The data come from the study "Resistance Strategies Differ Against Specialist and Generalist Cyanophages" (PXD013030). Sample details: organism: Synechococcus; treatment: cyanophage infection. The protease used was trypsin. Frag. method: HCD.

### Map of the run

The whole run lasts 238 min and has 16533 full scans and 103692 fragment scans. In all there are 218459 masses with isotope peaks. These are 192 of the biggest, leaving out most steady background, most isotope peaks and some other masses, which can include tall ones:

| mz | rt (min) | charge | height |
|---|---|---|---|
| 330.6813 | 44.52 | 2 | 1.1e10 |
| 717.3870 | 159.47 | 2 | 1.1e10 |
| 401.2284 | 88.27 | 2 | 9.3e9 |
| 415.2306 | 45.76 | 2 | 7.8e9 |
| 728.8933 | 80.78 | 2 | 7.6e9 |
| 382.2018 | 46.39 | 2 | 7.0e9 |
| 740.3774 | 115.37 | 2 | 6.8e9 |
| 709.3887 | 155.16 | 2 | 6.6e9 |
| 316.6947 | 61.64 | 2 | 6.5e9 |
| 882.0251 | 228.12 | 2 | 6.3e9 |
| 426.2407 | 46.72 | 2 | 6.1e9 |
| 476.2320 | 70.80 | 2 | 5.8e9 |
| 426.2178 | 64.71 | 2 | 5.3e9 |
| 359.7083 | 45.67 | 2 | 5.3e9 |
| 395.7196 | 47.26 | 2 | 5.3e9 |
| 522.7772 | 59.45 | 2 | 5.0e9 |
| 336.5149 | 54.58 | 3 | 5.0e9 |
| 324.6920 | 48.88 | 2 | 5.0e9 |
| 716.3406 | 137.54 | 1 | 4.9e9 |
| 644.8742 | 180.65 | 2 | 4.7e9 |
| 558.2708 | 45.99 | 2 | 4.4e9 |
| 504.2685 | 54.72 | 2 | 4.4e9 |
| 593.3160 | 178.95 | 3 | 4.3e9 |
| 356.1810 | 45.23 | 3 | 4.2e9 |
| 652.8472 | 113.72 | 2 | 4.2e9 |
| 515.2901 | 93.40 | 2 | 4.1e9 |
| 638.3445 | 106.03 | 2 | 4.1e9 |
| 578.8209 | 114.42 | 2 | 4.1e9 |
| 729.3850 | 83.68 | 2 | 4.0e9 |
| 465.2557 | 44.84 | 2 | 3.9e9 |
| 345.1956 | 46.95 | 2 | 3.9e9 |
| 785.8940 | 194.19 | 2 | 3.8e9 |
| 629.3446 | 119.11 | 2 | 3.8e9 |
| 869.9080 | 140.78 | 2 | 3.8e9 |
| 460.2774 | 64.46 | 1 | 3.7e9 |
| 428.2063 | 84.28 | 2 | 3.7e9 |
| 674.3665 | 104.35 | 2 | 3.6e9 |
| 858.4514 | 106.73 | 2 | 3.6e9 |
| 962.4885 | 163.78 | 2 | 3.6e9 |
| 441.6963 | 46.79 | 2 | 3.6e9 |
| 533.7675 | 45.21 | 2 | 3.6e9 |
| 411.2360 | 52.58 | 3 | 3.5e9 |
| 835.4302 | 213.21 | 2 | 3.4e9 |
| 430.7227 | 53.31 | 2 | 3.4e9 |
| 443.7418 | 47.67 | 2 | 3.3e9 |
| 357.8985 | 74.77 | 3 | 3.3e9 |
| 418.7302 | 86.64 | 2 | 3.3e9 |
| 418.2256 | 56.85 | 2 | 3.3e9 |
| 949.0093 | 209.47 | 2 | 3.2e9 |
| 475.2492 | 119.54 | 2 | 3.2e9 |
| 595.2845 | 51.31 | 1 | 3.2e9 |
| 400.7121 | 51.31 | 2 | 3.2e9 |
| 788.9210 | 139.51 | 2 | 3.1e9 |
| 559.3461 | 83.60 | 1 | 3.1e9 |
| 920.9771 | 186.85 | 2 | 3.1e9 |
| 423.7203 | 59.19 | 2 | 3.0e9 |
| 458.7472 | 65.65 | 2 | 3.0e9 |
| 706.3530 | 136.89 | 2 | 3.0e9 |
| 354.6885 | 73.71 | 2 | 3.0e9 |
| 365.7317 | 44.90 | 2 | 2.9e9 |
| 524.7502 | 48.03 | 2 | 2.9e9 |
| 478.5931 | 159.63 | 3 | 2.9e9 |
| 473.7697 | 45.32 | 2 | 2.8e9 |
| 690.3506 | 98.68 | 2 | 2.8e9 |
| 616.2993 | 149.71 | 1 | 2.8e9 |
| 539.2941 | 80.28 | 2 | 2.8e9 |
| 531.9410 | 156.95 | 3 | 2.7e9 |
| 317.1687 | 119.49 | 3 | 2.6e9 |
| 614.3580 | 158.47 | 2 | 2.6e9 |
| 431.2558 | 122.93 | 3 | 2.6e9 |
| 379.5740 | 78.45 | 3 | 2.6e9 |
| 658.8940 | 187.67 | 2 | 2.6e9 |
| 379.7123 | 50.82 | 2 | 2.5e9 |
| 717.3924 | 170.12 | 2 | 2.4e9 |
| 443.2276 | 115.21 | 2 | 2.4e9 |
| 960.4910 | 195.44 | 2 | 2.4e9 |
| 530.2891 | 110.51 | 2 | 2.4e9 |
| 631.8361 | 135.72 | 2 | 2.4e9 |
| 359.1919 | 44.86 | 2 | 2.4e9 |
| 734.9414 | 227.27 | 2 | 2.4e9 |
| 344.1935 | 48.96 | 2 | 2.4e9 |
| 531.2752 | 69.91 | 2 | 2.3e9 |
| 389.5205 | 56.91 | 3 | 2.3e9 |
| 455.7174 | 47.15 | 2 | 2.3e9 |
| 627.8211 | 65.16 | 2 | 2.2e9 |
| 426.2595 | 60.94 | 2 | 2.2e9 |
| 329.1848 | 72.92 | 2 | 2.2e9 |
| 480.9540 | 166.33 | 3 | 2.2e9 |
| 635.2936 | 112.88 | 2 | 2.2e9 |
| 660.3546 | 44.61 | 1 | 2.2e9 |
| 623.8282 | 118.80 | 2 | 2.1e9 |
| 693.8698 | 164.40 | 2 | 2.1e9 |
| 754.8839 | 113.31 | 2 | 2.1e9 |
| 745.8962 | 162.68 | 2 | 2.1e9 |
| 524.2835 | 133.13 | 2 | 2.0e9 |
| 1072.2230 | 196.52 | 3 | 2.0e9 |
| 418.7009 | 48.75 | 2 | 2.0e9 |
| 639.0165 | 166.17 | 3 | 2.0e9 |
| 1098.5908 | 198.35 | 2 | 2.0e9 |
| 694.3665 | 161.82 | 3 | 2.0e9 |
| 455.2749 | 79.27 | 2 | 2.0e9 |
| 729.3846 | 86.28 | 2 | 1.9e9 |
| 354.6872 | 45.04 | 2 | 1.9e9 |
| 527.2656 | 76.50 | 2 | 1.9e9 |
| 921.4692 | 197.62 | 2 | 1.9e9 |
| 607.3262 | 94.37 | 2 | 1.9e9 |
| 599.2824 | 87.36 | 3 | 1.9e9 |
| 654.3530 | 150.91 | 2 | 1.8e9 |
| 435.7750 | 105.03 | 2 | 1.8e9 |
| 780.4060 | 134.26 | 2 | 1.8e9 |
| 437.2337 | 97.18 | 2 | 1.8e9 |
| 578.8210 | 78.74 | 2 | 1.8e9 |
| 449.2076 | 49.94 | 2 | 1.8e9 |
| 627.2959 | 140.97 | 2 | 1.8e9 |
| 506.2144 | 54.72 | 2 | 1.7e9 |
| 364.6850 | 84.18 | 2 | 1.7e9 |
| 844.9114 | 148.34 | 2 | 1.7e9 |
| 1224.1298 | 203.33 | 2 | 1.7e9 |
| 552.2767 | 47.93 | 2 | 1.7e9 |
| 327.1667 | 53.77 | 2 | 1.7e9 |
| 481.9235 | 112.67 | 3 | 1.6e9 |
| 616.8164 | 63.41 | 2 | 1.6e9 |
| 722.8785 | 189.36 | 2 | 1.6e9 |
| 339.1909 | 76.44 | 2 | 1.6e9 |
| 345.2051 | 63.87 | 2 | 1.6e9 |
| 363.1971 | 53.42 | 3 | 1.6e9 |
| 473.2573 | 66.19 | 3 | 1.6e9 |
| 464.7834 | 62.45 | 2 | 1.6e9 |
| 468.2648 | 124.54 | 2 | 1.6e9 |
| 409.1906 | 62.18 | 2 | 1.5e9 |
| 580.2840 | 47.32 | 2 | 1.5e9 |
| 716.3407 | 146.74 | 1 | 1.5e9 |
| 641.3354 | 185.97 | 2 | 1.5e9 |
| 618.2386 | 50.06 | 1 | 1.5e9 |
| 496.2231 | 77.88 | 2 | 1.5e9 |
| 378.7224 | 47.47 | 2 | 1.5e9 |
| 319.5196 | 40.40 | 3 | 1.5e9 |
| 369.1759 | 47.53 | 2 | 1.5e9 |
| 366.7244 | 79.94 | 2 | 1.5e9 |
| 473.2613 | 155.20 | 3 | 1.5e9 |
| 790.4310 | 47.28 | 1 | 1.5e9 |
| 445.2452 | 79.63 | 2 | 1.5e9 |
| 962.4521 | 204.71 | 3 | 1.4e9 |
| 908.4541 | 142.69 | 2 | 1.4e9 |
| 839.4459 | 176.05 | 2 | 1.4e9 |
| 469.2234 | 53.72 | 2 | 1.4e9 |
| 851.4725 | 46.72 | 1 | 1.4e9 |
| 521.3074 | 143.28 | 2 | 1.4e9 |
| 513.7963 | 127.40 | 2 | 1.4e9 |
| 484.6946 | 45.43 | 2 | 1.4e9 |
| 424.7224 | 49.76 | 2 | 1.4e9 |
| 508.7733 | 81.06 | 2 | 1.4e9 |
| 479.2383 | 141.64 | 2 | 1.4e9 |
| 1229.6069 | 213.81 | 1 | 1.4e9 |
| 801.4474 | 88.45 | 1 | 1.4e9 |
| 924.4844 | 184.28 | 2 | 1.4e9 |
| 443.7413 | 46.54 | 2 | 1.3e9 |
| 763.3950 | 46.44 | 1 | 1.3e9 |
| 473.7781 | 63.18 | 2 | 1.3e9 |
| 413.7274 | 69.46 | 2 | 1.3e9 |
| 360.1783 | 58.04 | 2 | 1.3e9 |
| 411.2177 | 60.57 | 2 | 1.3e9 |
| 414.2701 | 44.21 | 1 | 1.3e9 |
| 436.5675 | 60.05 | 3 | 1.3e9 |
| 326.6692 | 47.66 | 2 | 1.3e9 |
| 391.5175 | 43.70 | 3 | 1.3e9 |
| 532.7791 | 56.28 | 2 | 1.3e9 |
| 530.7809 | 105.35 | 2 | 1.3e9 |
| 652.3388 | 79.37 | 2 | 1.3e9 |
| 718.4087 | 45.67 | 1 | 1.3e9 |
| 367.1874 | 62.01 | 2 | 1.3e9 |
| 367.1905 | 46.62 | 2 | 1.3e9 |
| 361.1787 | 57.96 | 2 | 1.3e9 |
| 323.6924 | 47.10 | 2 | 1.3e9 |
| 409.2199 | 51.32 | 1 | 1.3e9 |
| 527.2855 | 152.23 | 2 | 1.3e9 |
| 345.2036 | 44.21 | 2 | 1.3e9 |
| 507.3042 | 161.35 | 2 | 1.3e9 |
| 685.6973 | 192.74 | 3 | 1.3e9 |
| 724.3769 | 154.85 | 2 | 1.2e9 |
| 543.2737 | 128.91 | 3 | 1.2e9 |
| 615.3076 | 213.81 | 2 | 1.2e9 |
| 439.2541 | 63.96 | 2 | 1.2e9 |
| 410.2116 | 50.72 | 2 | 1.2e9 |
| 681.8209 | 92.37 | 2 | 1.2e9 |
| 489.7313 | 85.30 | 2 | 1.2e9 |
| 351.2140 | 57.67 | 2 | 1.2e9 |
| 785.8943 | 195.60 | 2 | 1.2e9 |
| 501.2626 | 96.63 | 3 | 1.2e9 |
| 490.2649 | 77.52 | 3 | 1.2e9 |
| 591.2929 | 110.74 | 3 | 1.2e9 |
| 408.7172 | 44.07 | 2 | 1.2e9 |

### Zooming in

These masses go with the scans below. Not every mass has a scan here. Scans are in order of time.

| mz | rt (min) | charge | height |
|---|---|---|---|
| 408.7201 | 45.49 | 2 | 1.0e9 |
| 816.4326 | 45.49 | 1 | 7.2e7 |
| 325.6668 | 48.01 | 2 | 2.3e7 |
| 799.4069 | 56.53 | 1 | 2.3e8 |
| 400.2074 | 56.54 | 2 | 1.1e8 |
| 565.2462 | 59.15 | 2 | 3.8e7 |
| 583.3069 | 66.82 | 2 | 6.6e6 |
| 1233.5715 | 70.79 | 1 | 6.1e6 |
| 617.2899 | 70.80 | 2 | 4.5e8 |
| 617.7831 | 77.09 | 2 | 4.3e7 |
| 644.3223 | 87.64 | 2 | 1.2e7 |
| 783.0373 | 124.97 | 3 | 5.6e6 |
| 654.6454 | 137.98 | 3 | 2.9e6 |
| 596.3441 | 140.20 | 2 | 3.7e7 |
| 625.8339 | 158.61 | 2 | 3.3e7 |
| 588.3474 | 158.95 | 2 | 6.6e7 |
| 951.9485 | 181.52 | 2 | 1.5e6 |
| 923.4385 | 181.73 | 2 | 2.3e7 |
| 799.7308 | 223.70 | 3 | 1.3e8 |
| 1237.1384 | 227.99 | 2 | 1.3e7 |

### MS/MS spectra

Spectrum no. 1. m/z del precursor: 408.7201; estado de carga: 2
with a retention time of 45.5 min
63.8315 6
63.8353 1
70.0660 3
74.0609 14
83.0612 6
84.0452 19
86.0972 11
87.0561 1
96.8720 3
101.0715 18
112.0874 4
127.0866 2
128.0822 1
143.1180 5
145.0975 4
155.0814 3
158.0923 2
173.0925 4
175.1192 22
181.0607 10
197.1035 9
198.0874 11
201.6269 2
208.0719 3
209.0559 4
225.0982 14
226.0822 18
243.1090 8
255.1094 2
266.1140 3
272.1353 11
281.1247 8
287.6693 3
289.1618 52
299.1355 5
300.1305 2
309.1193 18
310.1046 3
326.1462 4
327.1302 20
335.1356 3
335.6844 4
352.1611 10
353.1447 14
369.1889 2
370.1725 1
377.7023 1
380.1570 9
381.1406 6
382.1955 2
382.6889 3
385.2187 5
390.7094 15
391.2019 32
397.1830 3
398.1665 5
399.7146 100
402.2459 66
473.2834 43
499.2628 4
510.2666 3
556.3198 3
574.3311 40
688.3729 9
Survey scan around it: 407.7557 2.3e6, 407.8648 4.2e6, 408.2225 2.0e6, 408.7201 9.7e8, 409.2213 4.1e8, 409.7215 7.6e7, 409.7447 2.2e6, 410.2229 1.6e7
Top hit: QNTAINR
Certainty: confident, 99%
Fragment ions: 74.0609 = immonium T, 84.0452 = immonium Q-NH3, 86.0972 = immonium L/I, 87.0561 = immonium N, 101.0715 = a1+, 112.0874 = immonium R-NH3, 145.0975 = int TA-CO, 155.0814 = int TA-H2O, 158.0923 = y1-NH3+, 173.0925 = int TA, 175.1192 = y1+, 225.0982 = b2-H2O+, 226.0822 = b2-NH3+, 243.1090 = b2+, 272.1353 = y2-NH3+, 287.6693 = y5++, 289.1618 = y2+, 326.1462 = b3-H2O+, 327.1302 = b3-NH3+, 335.6844 = y6-H2O++, 385.2187 = y3-NH3+, 397.1830 = b4-H2O+, 398.1665 = b4-NH3+, 399.7146 = parent-H2O++, 402.2459 = y3+, 473.2834 = y4+, 510.2666 = b5-H2O+, 556.3198 = y5-H2O+, 574.3311 = y5+, 688.3729 = y6+

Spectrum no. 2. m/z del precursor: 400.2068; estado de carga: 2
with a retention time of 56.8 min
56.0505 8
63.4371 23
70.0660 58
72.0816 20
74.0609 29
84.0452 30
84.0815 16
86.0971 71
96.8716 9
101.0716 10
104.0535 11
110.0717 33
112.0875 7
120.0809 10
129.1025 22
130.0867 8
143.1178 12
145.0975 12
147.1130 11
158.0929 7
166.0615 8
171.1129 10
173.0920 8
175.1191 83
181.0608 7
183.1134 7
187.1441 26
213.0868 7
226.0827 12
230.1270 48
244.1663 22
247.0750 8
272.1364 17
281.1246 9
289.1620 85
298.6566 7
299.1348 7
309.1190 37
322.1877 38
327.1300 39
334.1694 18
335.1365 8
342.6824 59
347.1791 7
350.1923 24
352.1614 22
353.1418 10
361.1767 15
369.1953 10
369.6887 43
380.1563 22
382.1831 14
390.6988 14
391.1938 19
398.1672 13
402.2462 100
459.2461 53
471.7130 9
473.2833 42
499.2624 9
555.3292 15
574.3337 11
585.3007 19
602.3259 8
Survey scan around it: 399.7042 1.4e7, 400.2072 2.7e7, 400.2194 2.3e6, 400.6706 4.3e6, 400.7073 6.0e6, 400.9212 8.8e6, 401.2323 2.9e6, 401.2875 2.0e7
Compared with scan 1, this peptide measures about 17.03 Da lighter. Shared peaks include that scan's y1+, y2+, y3+, y4+ and y5+. Shifted by that mass: scan 1's b2+ to 226.0827.
Top hit: (-17.03)-QNTAINR
Certainty: confident, 99%
Fragment ions: 74.0609 = immonium T, 84.0452 = a1+, 86.0971 = immonium L/I, 101.0716 = immonium Q, 112.0875 = immonium R-NH3, 145.0975 = int TA-CO, 158.0929 = y1-NH3+, 173.0920 = int TA, 175.1191 = y1+, 226.0827 = b2+, 272.1364 = y2-NH3+, 289.1620 = y2+, 299.1348 = a3+, 309.1190 = b3-H2O+, 327.1300 = b3+, 380.1563 = b4-H2O+, 398.1672 = b4+, 402.2462 = y3+, 473.2833 = y4+, 574.3337 = y5+

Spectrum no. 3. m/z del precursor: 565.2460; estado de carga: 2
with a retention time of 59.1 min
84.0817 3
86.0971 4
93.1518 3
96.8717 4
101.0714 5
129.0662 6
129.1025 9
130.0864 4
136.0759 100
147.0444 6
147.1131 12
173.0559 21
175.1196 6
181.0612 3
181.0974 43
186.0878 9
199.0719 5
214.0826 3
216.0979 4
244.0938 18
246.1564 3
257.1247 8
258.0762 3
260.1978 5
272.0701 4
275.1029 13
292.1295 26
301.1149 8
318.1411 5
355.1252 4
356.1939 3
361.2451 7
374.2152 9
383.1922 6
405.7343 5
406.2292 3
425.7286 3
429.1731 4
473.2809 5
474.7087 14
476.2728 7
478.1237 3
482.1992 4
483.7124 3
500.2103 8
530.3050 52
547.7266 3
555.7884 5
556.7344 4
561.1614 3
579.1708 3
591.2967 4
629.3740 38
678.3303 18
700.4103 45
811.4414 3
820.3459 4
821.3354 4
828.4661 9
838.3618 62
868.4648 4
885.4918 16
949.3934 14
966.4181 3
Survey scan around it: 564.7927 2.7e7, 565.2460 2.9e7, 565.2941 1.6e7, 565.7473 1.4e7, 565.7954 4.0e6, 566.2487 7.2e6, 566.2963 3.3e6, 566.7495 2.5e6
Top hit: YQC(+57.02)SDDTLK
Certainty: confident, 99%
Fragment ions: 84.0817 = immonium K-NH3, 86.0971 = immonium L/I, 101.0714 = immonium Q, 129.1025 = y1-H2O+, 130.0864 = y1-NH3+, 136.0759 = immonium Y, 147.1131 = y1+, 260.1978 = y2+, 275.1029 = b2-NH3+, 292.1295 = b2+, 361.2451 = y3+, 474.7087 = y8-H2O++, 476.2728 = y4+, 478.1237 = int C(+57.02)SDD, 483.7124 = y8++, 556.7344 = parent-NH3++, 591.2967 = y5+, 678.3303 = y6+, 820.3459 = y7-H2O+, 821.3354 = y7-NH3+, 838.3618 = y7+, 949.3934 = y8-NH3+, 966.4181 = y8+
Apparently also in the isolation window: DGAGQAVGVQAR [z=2] - 173.0559 = b2+, 175.1196 = y1+, 244.0938 = b3+, 246.1564 = y2+, 301.1149 = b4+, 374.2152 = y3+, 429.1731 = b5+, 473.2809 = y4+, 500.2103 = b6+, 530.3050 = y5+, 629.3740 = y6+, 700.4103 = y7+, 828.4661 = y8+, 885.4918 = y9+

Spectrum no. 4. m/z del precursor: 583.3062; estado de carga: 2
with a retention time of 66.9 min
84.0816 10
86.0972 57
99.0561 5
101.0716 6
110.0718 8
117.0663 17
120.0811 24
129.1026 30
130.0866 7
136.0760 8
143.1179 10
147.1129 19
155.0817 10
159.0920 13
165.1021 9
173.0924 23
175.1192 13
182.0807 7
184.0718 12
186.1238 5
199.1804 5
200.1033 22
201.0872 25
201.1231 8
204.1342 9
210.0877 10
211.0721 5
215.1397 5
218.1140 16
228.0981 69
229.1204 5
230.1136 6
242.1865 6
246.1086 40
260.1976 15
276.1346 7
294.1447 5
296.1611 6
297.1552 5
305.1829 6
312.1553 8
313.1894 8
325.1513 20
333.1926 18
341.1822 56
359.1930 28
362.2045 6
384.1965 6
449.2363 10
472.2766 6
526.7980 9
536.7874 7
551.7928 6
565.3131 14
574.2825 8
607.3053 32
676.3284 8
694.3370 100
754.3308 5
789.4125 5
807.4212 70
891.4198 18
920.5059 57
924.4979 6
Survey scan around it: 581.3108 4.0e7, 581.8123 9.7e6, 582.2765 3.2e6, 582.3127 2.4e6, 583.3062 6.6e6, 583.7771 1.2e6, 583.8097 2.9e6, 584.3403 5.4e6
Top hit: (+57.02)-STLISGTSGTGK
Certainty: likely, 70%
Fragment ions: 84.0816 = immonium K-NH3, 86.0972 = immonium L/I, 117.0663 = a1+, 129.1026 = y1-H2O+, 130.0866 = y1-NH3+, 147.1129 = y1+, 186.1238 = y2-H2O+, 201.1231 = int IS, 204.1342 = y2+, 215.1397 = int TL, 218.1140 = a2+, 228.0981 = b2-H2O+, 246.1086 = b2+, 305.1829 = y3+, 341.1822 = b3-H2O+, 359.1930 = b3+, 362.2045 = y4+, 449.2363 = y5+, 472.2766 = b4+, 607.3053 = y7+, 676.3284 = y8-H2O+, 694.3370 = y8+, 789.4125 = y9-H2O+, 807.4212 = y9+, 920.5059 = y10+

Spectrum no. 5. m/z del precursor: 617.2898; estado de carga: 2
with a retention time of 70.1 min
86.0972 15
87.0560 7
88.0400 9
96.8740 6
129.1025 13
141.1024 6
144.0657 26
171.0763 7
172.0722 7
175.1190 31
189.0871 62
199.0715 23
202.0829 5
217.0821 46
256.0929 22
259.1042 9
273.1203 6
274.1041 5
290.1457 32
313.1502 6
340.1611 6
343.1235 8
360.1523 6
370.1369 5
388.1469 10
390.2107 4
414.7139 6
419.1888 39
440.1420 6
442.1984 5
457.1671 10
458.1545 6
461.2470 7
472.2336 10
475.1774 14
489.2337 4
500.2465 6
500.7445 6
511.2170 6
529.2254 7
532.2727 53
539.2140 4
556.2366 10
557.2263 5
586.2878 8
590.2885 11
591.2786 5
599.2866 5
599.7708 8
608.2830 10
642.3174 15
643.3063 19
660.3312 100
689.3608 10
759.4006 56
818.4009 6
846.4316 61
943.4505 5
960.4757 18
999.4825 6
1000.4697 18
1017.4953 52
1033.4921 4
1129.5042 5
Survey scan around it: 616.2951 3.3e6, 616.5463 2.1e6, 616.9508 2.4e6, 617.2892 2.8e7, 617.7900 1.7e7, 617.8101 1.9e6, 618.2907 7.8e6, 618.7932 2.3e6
Top hit: DTGNSVQLEDR
Certainty: confident, 99%
Fragment ions: 86.0972 = immonium L/I, 87.0560 = immonium N, 88.0400 = a1+, 172.0722 = int GN, 175.1190 = y1+, 189.0871 = a2+, 199.0715 = b2-H2O+, 202.0829 = int NS, 217.0821 = b2+, 256.0929 = b3-H2O+, 259.1042 = int GNS, 273.1203 = y2-NH3+, 274.1041 = b3+, 290.1457 = y2+, 360.1523 = a4+, 370.1369 = b4-H2O+, 388.1469 = b4+, 414.7139 = y7-H2O++, 419.1888 = y3+, 457.1671 = b5-H2O+, 458.1545 = b5-NH3+, 475.1774 = b5+, 500.2465 = y9-H2O++, 500.7445 = y9-H2O++ 13C, 532.2727 = y4+, 556.2366 = b6-H2O+, 557.2263 = b6-NH3+, 608.2830 = parent-H2O++, 642.3174 = y5-H2O+, 643.3063 = y5-NH3+, 660.3312 = y5+, 759.4006 = y6+, 846.4316 = y7+, 943.4505 = y8-NH3+, 960.4757 = y8+, 999.4825 = y9-H2O+, 1000.4697 = y9-NH3+, 1017.4953 = y9+

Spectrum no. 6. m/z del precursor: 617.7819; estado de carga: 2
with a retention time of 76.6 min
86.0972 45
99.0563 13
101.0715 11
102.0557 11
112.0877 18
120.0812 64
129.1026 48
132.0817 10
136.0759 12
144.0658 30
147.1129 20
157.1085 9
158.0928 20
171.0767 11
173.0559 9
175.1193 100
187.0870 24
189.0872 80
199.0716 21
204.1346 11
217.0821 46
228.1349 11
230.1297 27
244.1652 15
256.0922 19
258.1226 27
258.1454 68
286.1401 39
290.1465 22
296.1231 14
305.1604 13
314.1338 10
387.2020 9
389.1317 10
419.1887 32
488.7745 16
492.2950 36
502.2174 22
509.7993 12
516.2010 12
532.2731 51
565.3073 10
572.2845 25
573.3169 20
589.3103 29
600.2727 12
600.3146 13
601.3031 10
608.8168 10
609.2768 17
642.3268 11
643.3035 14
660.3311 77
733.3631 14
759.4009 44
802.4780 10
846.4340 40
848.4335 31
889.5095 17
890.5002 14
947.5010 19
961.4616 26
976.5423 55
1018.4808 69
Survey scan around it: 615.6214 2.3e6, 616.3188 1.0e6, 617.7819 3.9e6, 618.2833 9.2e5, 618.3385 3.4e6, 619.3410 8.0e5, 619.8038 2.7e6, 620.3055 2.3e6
Relative to scan 5, this peptide measures about 0.98 Da heavier. Shared peaks include that scan's b2+, y1+, y2+, y3+, y4+, y5+, y6+ and y7+. Shifted by that mass: that scan's b4+ to 389.1317, y8+ to 961.4616, y9+ to 1018.4808.
Top hit: DTGN(+0.98)SVQLEDR
Certainty: confident, 99%
Fragment ions: 86.0972 = immonium L/I, 101.0715 = immonium Q, 102.0557 = immonium E, 112.0877 = immonium R-NH3, 157.1085 = y1-H2O+, 158.0928 = y1-NH3+, 173.0559 = int GN(+0.98), 175.1193 = y1+, 189.0872 = a2+, 199.0716 = b2-H2O+, 217.0821 = b2+, 228.1349 = int VQ, 256.0922 = b3-H2O+, 290.1465 = y2+, 389.1317 = b4+, 419.1887 = y3+, 532.2731 = y4+, 642.3268 = y5-H2O+, 643.3035 = y5-NH3+, 660.3311 = y5+, 759.4009 = y6+, 846.4340 = y7+, 961.4616 = y8+, 1018.4808 = y9+

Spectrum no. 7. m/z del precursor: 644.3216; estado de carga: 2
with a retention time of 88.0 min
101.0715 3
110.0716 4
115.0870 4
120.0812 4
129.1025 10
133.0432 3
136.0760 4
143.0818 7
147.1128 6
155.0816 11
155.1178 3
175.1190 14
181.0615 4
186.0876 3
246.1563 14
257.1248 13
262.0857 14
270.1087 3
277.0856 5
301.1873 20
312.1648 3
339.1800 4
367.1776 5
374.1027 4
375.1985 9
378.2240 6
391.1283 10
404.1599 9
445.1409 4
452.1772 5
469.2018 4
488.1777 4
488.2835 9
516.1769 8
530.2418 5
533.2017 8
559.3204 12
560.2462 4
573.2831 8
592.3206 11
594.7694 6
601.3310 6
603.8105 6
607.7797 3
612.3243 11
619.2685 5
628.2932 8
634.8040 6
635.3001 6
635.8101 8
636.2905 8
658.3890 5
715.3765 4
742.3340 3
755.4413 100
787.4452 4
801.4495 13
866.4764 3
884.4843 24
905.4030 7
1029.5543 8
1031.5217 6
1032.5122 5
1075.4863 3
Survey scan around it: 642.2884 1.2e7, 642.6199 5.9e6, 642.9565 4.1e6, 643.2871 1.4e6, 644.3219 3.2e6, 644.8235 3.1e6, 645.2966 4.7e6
Top hit: AANM(+15.99)EPVALEAR
Certainty: confident, 99%
Fragment ions: 115.0870 = a2+, 143.0818 = b2+, 175.1190 = y1+, 186.0876 = int AN, 246.1563 = y2+, 257.1248 = b3+, 262.0857 = int NM(+15.99), 277.0856 = int M(+15.99)E, 375.1985 = y3+, 378.2240 = y7++, 391.1283 = int NM(+15.99)E, 404.1599 = b4+, 469.2018 = b5-CH4SO+, 488.1777 = int NM(+15.99)EP, 488.2835 = y4+, 516.1769 = b5-NH3+, 533.2017 = b5+, 559.3204 = y5+, 573.2831 = y10++, 612.3243 = parent-CH4SO++, 635.8101 = parent-NH3++, 658.3890 = y6+, 755.4413 = y7+, 866.4764 = y8-H2O+, 884.4843 = y8+, 1031.5217 = y9+

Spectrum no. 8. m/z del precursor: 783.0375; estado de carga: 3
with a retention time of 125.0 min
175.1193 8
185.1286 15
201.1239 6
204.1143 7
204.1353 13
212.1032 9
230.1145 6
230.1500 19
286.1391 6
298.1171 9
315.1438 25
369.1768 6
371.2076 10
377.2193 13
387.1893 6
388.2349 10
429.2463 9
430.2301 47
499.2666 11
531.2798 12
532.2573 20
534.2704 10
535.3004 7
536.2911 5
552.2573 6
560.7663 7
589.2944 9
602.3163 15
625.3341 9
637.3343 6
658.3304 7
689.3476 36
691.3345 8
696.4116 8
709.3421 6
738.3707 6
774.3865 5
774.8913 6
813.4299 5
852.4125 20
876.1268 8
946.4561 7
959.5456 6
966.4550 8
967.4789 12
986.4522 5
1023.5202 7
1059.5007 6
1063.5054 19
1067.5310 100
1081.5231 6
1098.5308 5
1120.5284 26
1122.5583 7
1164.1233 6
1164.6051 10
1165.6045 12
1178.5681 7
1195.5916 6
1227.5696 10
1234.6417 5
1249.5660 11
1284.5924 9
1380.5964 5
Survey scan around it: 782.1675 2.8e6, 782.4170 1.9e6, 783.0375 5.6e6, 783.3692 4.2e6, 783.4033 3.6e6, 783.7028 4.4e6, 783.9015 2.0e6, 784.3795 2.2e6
Top hit: TKFPYTTQMEGPNYSATPEGK
Certainty: confident, 99%
Fragment ions: 204.1353 = y2+, 212.1032 = int PN, 230.1145 = int TQ, 230.1500 = b2+, 377.2193 = b3+, 430.2301 = y4+, 531.2798 = y5+, 532.2573 = y10++, 536.2911 = int KFPY, 552.2573 = y11-NH3++, 560.7663 = y11++, 602.3163 = y6+, 637.3343 = b5+, 689.3476 = y7+, 691.3345 = b12++, 852.4125 = y8+, 966.4550 = y9+, 967.4789 = b8+, 1063.5054 = y10+, 1098.5308 = b9+, 1120.5284 = y11+, 1227.5696 = b10+, 1249.5660 = y12+, 1284.5924 = b11+, 1380.5964 = y13+

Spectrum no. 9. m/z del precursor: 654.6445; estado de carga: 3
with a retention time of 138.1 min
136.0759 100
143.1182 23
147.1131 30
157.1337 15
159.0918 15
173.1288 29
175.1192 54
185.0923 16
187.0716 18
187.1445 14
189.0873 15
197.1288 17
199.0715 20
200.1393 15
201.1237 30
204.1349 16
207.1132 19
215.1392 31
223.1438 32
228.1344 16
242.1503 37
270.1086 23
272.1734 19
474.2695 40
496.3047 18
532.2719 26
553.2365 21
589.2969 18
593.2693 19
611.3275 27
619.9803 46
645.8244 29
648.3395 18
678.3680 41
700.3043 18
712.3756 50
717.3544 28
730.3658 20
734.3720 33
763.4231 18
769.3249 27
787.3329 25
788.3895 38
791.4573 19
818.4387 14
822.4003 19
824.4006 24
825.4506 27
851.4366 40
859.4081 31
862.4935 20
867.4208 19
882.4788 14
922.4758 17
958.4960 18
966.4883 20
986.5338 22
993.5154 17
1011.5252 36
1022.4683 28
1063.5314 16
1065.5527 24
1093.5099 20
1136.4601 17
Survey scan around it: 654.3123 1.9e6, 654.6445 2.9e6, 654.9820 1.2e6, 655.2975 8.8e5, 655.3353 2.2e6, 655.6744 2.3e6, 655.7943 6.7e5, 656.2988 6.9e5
Top hit: HSGGVDFSYGELTDAHIR isolated at M+1
Certainty: confident, 99%
Fragment ions: 136.0759 = immonium Y, 175.1192 = y1+, 496.3047 = y4+, 553.2365 = b6+, 611.3275 = y5+, 700.3043 = b7+, 712.3756 = y6+, 769.3249 = b8-H2O+, 787.3329 = b8+, 825.4506 = y7+, 993.5154 = y9-H2O+, 1011.5252 = y9+, 1136.4601 = b11+

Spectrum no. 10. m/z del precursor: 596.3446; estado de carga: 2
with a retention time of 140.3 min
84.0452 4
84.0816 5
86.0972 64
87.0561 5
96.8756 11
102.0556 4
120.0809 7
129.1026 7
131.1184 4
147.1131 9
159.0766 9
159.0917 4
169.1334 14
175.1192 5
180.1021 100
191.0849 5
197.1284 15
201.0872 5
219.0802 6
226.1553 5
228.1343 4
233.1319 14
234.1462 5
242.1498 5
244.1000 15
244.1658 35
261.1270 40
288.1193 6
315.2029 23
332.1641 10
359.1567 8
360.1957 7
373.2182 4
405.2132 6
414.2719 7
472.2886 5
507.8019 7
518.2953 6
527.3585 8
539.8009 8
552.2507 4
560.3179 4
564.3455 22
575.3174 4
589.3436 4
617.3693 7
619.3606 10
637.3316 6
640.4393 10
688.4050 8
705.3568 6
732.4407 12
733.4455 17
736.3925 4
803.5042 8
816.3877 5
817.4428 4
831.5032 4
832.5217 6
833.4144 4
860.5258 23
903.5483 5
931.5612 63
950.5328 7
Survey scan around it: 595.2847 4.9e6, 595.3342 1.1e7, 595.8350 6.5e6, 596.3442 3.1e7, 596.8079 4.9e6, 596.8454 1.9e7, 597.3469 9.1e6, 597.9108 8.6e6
Top hit: LM(+15.99)AGYILVAPK
Certainty: confident, 99%
Fragment ions: 84.0816 = immonium K-NH3, 86.0972 = immonium L/I, 129.1026 = y1-H2O+, 147.1131 = y1+, 191.0849 = int M(+15.99)A-CO, 197.1284 = b2-CH4SO+, 219.0802 = int M(+15.99)A, 226.1553 = y2-H2O+, 233.1319 = a2+, 244.1658 = y2+, 261.1270 = b2+, 315.2029 = y3+, 332.1641 = b3+, 405.2132 = int AGYI, 414.2719 = y4+, 507.8019 = y10-CH4SO++, 527.3585 = y5+, 539.8009 = y10++, 552.2507 = b5+, 564.3455 = parent-CH4SO++, 640.4393 = y6+, 803.5042 = y7+, 860.5258 = y8+, 931.5612 = y9+
Apparently also in the isolation window: TGEAVLFVTPR [z=2] - 159.0766 = b2+, 175.1192 = y1+, 288.1193 = b3+, 359.1567 = b4+, 373.2182 = y3+, 472.2886 = y4+, 619.3606 = y5+, 732.4407 = y6+, 817.4428 = b8+

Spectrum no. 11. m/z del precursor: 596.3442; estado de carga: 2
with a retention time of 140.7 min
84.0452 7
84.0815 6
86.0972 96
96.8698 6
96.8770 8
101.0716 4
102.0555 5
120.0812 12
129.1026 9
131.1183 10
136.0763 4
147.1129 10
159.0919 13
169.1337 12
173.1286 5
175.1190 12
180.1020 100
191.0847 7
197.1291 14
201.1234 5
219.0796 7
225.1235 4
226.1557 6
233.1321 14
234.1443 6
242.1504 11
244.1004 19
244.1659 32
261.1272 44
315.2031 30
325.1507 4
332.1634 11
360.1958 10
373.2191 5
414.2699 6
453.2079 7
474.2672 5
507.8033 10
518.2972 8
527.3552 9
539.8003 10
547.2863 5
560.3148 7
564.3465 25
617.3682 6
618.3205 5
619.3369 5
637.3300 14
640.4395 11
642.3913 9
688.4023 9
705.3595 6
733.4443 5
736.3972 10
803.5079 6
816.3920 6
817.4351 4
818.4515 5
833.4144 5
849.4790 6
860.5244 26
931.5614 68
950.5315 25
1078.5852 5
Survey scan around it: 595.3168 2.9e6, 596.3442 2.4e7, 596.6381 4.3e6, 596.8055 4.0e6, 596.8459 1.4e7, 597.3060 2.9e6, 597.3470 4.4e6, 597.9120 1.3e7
The same precursor as scan 10 and at about the same time. Shared peaks include that scan's y3+, y4+, y5+, y6+, y7+, y8+, y9+ and y10++.
Top hit: LM(+15.99)AGYILVAPK
Certainty: confident, 99%
Fragment ions: 84.0815 = immonium K-NH3, 86.0972 = immonium L/I, 129.1026 = y1-H2O+, 136.0763 = immonium Y, 147.1129 = y1+, 191.0847 = int M(+15.99)A-CO, 197.1291 = b2-CH4SO+, 219.0796 = int M(+15.99)A, 226.1557 = y2-H2O+, 233.1321 = a2+, 244.1659 = y2+, 261.1272 = b2+, 315.2031 = y3+, 332.1634 = b3+, 414.2699 = y4+, 507.8033 = y10-CH4SO++, 527.3552 = y5+, 539.8003 = y10++, 564.3465 = parent-CH4SO++, 640.4395 = y6+, 803.5079 = y7+, 860.5244 = y8+, 931.5614 = y9+

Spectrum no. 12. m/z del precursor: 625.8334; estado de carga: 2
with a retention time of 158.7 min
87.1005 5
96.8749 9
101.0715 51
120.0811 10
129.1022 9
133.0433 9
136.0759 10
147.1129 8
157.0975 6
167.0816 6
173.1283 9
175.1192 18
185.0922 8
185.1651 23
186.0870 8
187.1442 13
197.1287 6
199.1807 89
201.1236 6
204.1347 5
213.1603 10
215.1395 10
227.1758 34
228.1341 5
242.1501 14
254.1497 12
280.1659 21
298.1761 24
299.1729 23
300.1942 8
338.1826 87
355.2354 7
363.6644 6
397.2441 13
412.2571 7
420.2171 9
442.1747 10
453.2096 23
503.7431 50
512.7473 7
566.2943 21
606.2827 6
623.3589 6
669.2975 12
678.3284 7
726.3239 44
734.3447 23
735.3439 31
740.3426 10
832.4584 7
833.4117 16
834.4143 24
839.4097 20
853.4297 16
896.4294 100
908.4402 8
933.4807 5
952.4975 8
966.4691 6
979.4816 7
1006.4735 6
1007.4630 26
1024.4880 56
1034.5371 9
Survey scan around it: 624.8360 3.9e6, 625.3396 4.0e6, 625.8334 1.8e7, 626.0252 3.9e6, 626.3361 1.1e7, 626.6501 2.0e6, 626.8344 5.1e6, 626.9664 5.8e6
Top hit: LLQGLC(+57.02)LDYR
Certainty: confident, 99%
Fragment ions: 101.0715 = immonium Q, 133.0433 = immonium C(cam), 136.0759 = immonium Y, 175.1192 = y1+, 186.0870 = int QG, 199.1807 = a2+, 227.1758 = b2+, 242.1501 = int LQ, 299.1729 = int LQG, 338.1826 = y2+, 355.2354 = b3+, 363.6644 = y5++, 412.2571 = b4+, 453.2096 = y3+, 503.7431 = y8-H2O++, 512.7473 = y8++, 566.2943 = y4+, 726.3239 = y5+, 839.4097 = y6+, 896.4294 = y7+, 1006.4735 = y8-H2O+, 1007.4630 = y8-NH3+, 1024.4880 = y8+

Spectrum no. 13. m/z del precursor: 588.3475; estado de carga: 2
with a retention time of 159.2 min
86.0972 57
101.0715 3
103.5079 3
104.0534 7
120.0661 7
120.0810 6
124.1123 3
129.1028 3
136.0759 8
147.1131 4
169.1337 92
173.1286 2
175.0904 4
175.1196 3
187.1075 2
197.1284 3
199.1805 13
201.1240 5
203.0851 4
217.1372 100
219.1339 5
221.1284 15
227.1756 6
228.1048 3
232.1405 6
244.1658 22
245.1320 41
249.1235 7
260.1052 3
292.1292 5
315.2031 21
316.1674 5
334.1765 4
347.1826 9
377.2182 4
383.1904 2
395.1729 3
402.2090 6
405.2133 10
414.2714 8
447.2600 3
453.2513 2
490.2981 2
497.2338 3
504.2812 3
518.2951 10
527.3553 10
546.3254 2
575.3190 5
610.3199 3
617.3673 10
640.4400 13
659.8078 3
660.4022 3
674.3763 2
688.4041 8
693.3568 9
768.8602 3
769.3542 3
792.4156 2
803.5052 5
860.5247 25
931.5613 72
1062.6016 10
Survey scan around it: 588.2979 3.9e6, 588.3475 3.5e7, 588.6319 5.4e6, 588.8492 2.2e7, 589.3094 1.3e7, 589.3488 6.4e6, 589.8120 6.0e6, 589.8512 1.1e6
Compared with scan 11, this peptide measures about 15.99 Da lighter. The peaks in common include scan 11's y2+, y3+, y4+, y5+, y6+, y7+, y8+ and y9+. Moved by the same mass: scan 11's b2+ to 245.1320, b3+ to 316.1674.
Top hit: LMAGYILVAPK
Certainty: confident, 99%
Fragment ions: 86.0972 = immonium L/I, 104.0534 = immonium M, 129.1028 = y1-H2O+, 136.0759 = immonium Y, 147.1131 = y1+, 175.0904 = int MA-CO, 199.1805 = int IL-CO, 203.0851 = int MA, 217.1372 = a2+, 227.1756 = int IL, 244.1658 = y2+, 245.1320 = b2+, 260.1052 = int MAG, 292.1292 = int AGY, 315.2031 = y3+, 316.1674 = b3+, 334.1765 = int GYI, 405.2133 = int AGYI, 414.2714 = y4+, 447.2600 = int GYIL, 527.3553 = y5+, 640.4400 = y6+, 803.5052 = y7+, 860.5247 = y8+, 931.5613 = y9+, 1062.6016 = y10+

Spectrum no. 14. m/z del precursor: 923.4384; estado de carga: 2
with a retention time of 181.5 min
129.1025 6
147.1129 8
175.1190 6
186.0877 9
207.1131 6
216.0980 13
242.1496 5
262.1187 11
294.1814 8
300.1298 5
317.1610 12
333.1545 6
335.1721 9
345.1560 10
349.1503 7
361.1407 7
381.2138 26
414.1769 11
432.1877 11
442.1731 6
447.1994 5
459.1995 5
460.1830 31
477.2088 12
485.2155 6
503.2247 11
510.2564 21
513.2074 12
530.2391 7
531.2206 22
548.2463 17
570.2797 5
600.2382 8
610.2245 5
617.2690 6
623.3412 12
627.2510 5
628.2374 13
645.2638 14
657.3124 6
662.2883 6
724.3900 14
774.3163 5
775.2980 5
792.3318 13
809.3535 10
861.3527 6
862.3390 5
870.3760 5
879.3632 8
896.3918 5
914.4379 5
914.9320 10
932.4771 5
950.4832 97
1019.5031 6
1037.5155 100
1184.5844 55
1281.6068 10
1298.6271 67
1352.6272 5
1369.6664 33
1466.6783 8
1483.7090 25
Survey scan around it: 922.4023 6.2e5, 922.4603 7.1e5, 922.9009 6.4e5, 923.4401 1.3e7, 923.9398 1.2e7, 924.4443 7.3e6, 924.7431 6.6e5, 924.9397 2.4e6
Top hit: AGSFNANFSPETLESFK
Certainty: confident, 99%
Fragment ions: 129.1025 = y1-H2O+, 147.1129 = y1+, 186.0877 = int NA, 216.0980 = b3+, 262.1187 = int FN, 294.1814 = y2+, 300.1298 = int NAN, 333.1545 = int FNA, 345.1560 = b4-H2O+, 349.1503 = int SFN, 381.2138 = y3+, 447.1994 = int FNAN, 459.1995 = b5-H2O+, 460.1830 = b5-NH3+, 477.2088 = b5+, 510.2564 = y4+, 530.2391 = b6-H2O+, 531.2206 = b6-NH3+, 548.2463 = b6+, 570.2797 = int PETLE, 623.3412 = y5+, 645.2638 = b7-NH3+, 657.3124 = int PETLES, 662.2883 = b7+, 724.3900 = y6+, 792.3318 = b8-NH3+, 809.3535 = b8+, 879.3632 = b9-NH3+, 896.3918 = b9+, 914.4379 = parent-H2O++, 914.9320 = parent-NH3++, 932.4771 = y8-H2O+, 950.4832 = y8+, 1019.5031 = y9-H2O+, 1037.5155 = y9+, 1184.5844 = y10+, 1281.6068 = y11-NH3+, 1298.6271 = y11+, 1352.6272 = y12-NH3+, 1369.6664 = y12+, 1466.6783 = y13-NH3+, 1483.7090 = y13+

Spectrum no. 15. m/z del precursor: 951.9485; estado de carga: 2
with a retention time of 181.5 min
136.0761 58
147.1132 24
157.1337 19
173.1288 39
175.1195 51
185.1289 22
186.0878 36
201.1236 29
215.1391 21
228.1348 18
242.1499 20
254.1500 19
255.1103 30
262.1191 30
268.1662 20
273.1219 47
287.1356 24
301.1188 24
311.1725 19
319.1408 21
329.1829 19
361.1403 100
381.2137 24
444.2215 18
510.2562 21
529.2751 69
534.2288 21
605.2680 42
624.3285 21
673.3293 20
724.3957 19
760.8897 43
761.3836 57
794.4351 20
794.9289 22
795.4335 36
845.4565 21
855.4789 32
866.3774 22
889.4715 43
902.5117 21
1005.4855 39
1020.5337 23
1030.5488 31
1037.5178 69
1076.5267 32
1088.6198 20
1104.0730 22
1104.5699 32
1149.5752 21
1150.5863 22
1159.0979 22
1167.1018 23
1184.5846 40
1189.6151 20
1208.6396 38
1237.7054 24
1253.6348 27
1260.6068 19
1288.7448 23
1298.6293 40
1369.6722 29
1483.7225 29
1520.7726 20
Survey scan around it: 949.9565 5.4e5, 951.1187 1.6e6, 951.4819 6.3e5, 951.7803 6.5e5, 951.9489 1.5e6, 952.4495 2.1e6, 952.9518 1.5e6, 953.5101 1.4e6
Against scan 14, the neutral mass is about 57.02 Da heavier. Recurring here: that scan's y3+, y4+, y6+, y9+, y10+, y11+, y12+ and y13+. Moved by the same mass: scan 14's b3+ to 273.1219, b5+ to 534.2288, b6+ to 605.2680, b8+ to 866.3774.
Top hit: (+57.02)-AGSFNANFSPETLESFK
Certainty: likely, 70%
Fragment ions: 147.1132 = y1+, 186.0878 = b2+, 255.1103 = b3-H2O+, 273.1219 = b3+, 381.2137 = y3+, 510.2562 = y4+, 534.2288 = b5+, 605.2680 = b6+, 724.3957 = y6+, 866.3774 = b8+, 1037.5178 = y9+, 1184.5846 = y10+, 1298.6293 = y11+, 1369.6722 = y12+, 1483.7225 = y13+

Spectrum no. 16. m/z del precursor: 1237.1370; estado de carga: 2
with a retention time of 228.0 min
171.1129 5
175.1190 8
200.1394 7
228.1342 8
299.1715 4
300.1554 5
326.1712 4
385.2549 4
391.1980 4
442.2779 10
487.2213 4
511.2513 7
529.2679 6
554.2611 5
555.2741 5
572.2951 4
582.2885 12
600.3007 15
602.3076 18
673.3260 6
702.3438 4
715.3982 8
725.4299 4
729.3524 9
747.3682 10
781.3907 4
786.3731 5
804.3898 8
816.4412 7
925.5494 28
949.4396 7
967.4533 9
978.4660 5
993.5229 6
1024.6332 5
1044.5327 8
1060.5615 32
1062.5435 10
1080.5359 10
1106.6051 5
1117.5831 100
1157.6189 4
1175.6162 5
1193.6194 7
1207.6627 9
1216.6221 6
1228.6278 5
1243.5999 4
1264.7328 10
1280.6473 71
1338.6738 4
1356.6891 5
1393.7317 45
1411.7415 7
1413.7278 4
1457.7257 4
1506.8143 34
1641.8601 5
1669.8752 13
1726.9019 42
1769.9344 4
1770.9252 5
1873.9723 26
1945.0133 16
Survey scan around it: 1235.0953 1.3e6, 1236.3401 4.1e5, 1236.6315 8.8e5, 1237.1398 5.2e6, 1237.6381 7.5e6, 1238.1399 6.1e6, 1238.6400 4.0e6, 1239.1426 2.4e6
Top hit: GLETGAAFGYLLYGPFTIC(+57.02)GPLR
Certainty: confident, 99%
Fragment ions: 171.1129 = b2+, 175.1190 = y1+, 300.1554 = b3+, 385.2549 = y3+, 442.2779 = y4+, 511.2513 = b6-H2O+, 529.2679 = b6+, 582.2885 = b7-H2O+, 600.3007 = b7+, 602.3076 = y5+, 715.3982 = y6+, 729.3524 = b8-H2O+, 747.3682 = b8+, 786.3731 = b9-H2O+, 804.3898 = b9+, 816.4412 = y7+, 949.4396 = b10-H2O+, 967.4533 = b10+, 1060.5615 = y9+, 1080.5359 = b11+, 1117.5831 = y10+, 1175.6162 = b12-H2O+, 1193.6194 = b12+, 1228.6278 = parent-NH3++, 1280.6473 = y11+, 1338.6738 = b13-H2O+, 1356.6891 = b13+, 1393.7317 = y12+, 1506.8143 = y13+, 1669.8752 = y14+, 1726.9019 = y15+, 1873.9723 = y16+, 1945.0133 = y17+

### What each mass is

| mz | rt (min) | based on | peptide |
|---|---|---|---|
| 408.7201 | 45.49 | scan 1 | QNTAINR |
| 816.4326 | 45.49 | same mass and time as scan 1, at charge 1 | QNTAINR |
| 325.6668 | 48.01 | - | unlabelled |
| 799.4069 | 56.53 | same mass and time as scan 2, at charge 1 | (-17.03)-QNTAINR |
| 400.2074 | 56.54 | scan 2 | (-17.03)-QNTAINR |
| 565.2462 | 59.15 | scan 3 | YQC(+57.02)SDDTLK |
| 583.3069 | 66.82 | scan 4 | (+57.02)-STLISGTSGTGK (uncertain) |
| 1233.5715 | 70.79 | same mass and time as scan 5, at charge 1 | DTGNSVQLEDR |
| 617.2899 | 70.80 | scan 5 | DTGNSVQLEDR |
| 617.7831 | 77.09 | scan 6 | DTGN(+0.98)SVQLEDR |
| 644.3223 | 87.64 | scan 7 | AANM(+15.99)EPVALEAR |
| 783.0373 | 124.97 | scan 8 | TKFPYTTQMEGPNYSATPEGK |
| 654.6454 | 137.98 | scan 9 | HSGGVDFSYGELTDAHIR isolated at M+1 |
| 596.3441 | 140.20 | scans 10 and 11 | LM(+15.99)AGYILVAPK |
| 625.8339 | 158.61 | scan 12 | LLQGLC(+57.02)LDYR |
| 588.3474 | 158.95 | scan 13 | LMAGYILVAPK |
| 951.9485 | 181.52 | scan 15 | (+57.02)-AGSFNANFSPETLESFK (uncertain) |
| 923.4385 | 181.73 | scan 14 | AGSFNANFSPETLESFK |
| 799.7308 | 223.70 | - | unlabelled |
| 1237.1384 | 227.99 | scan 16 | GLETGAAFGYLLYGPFTIC(+57.02)GPLR |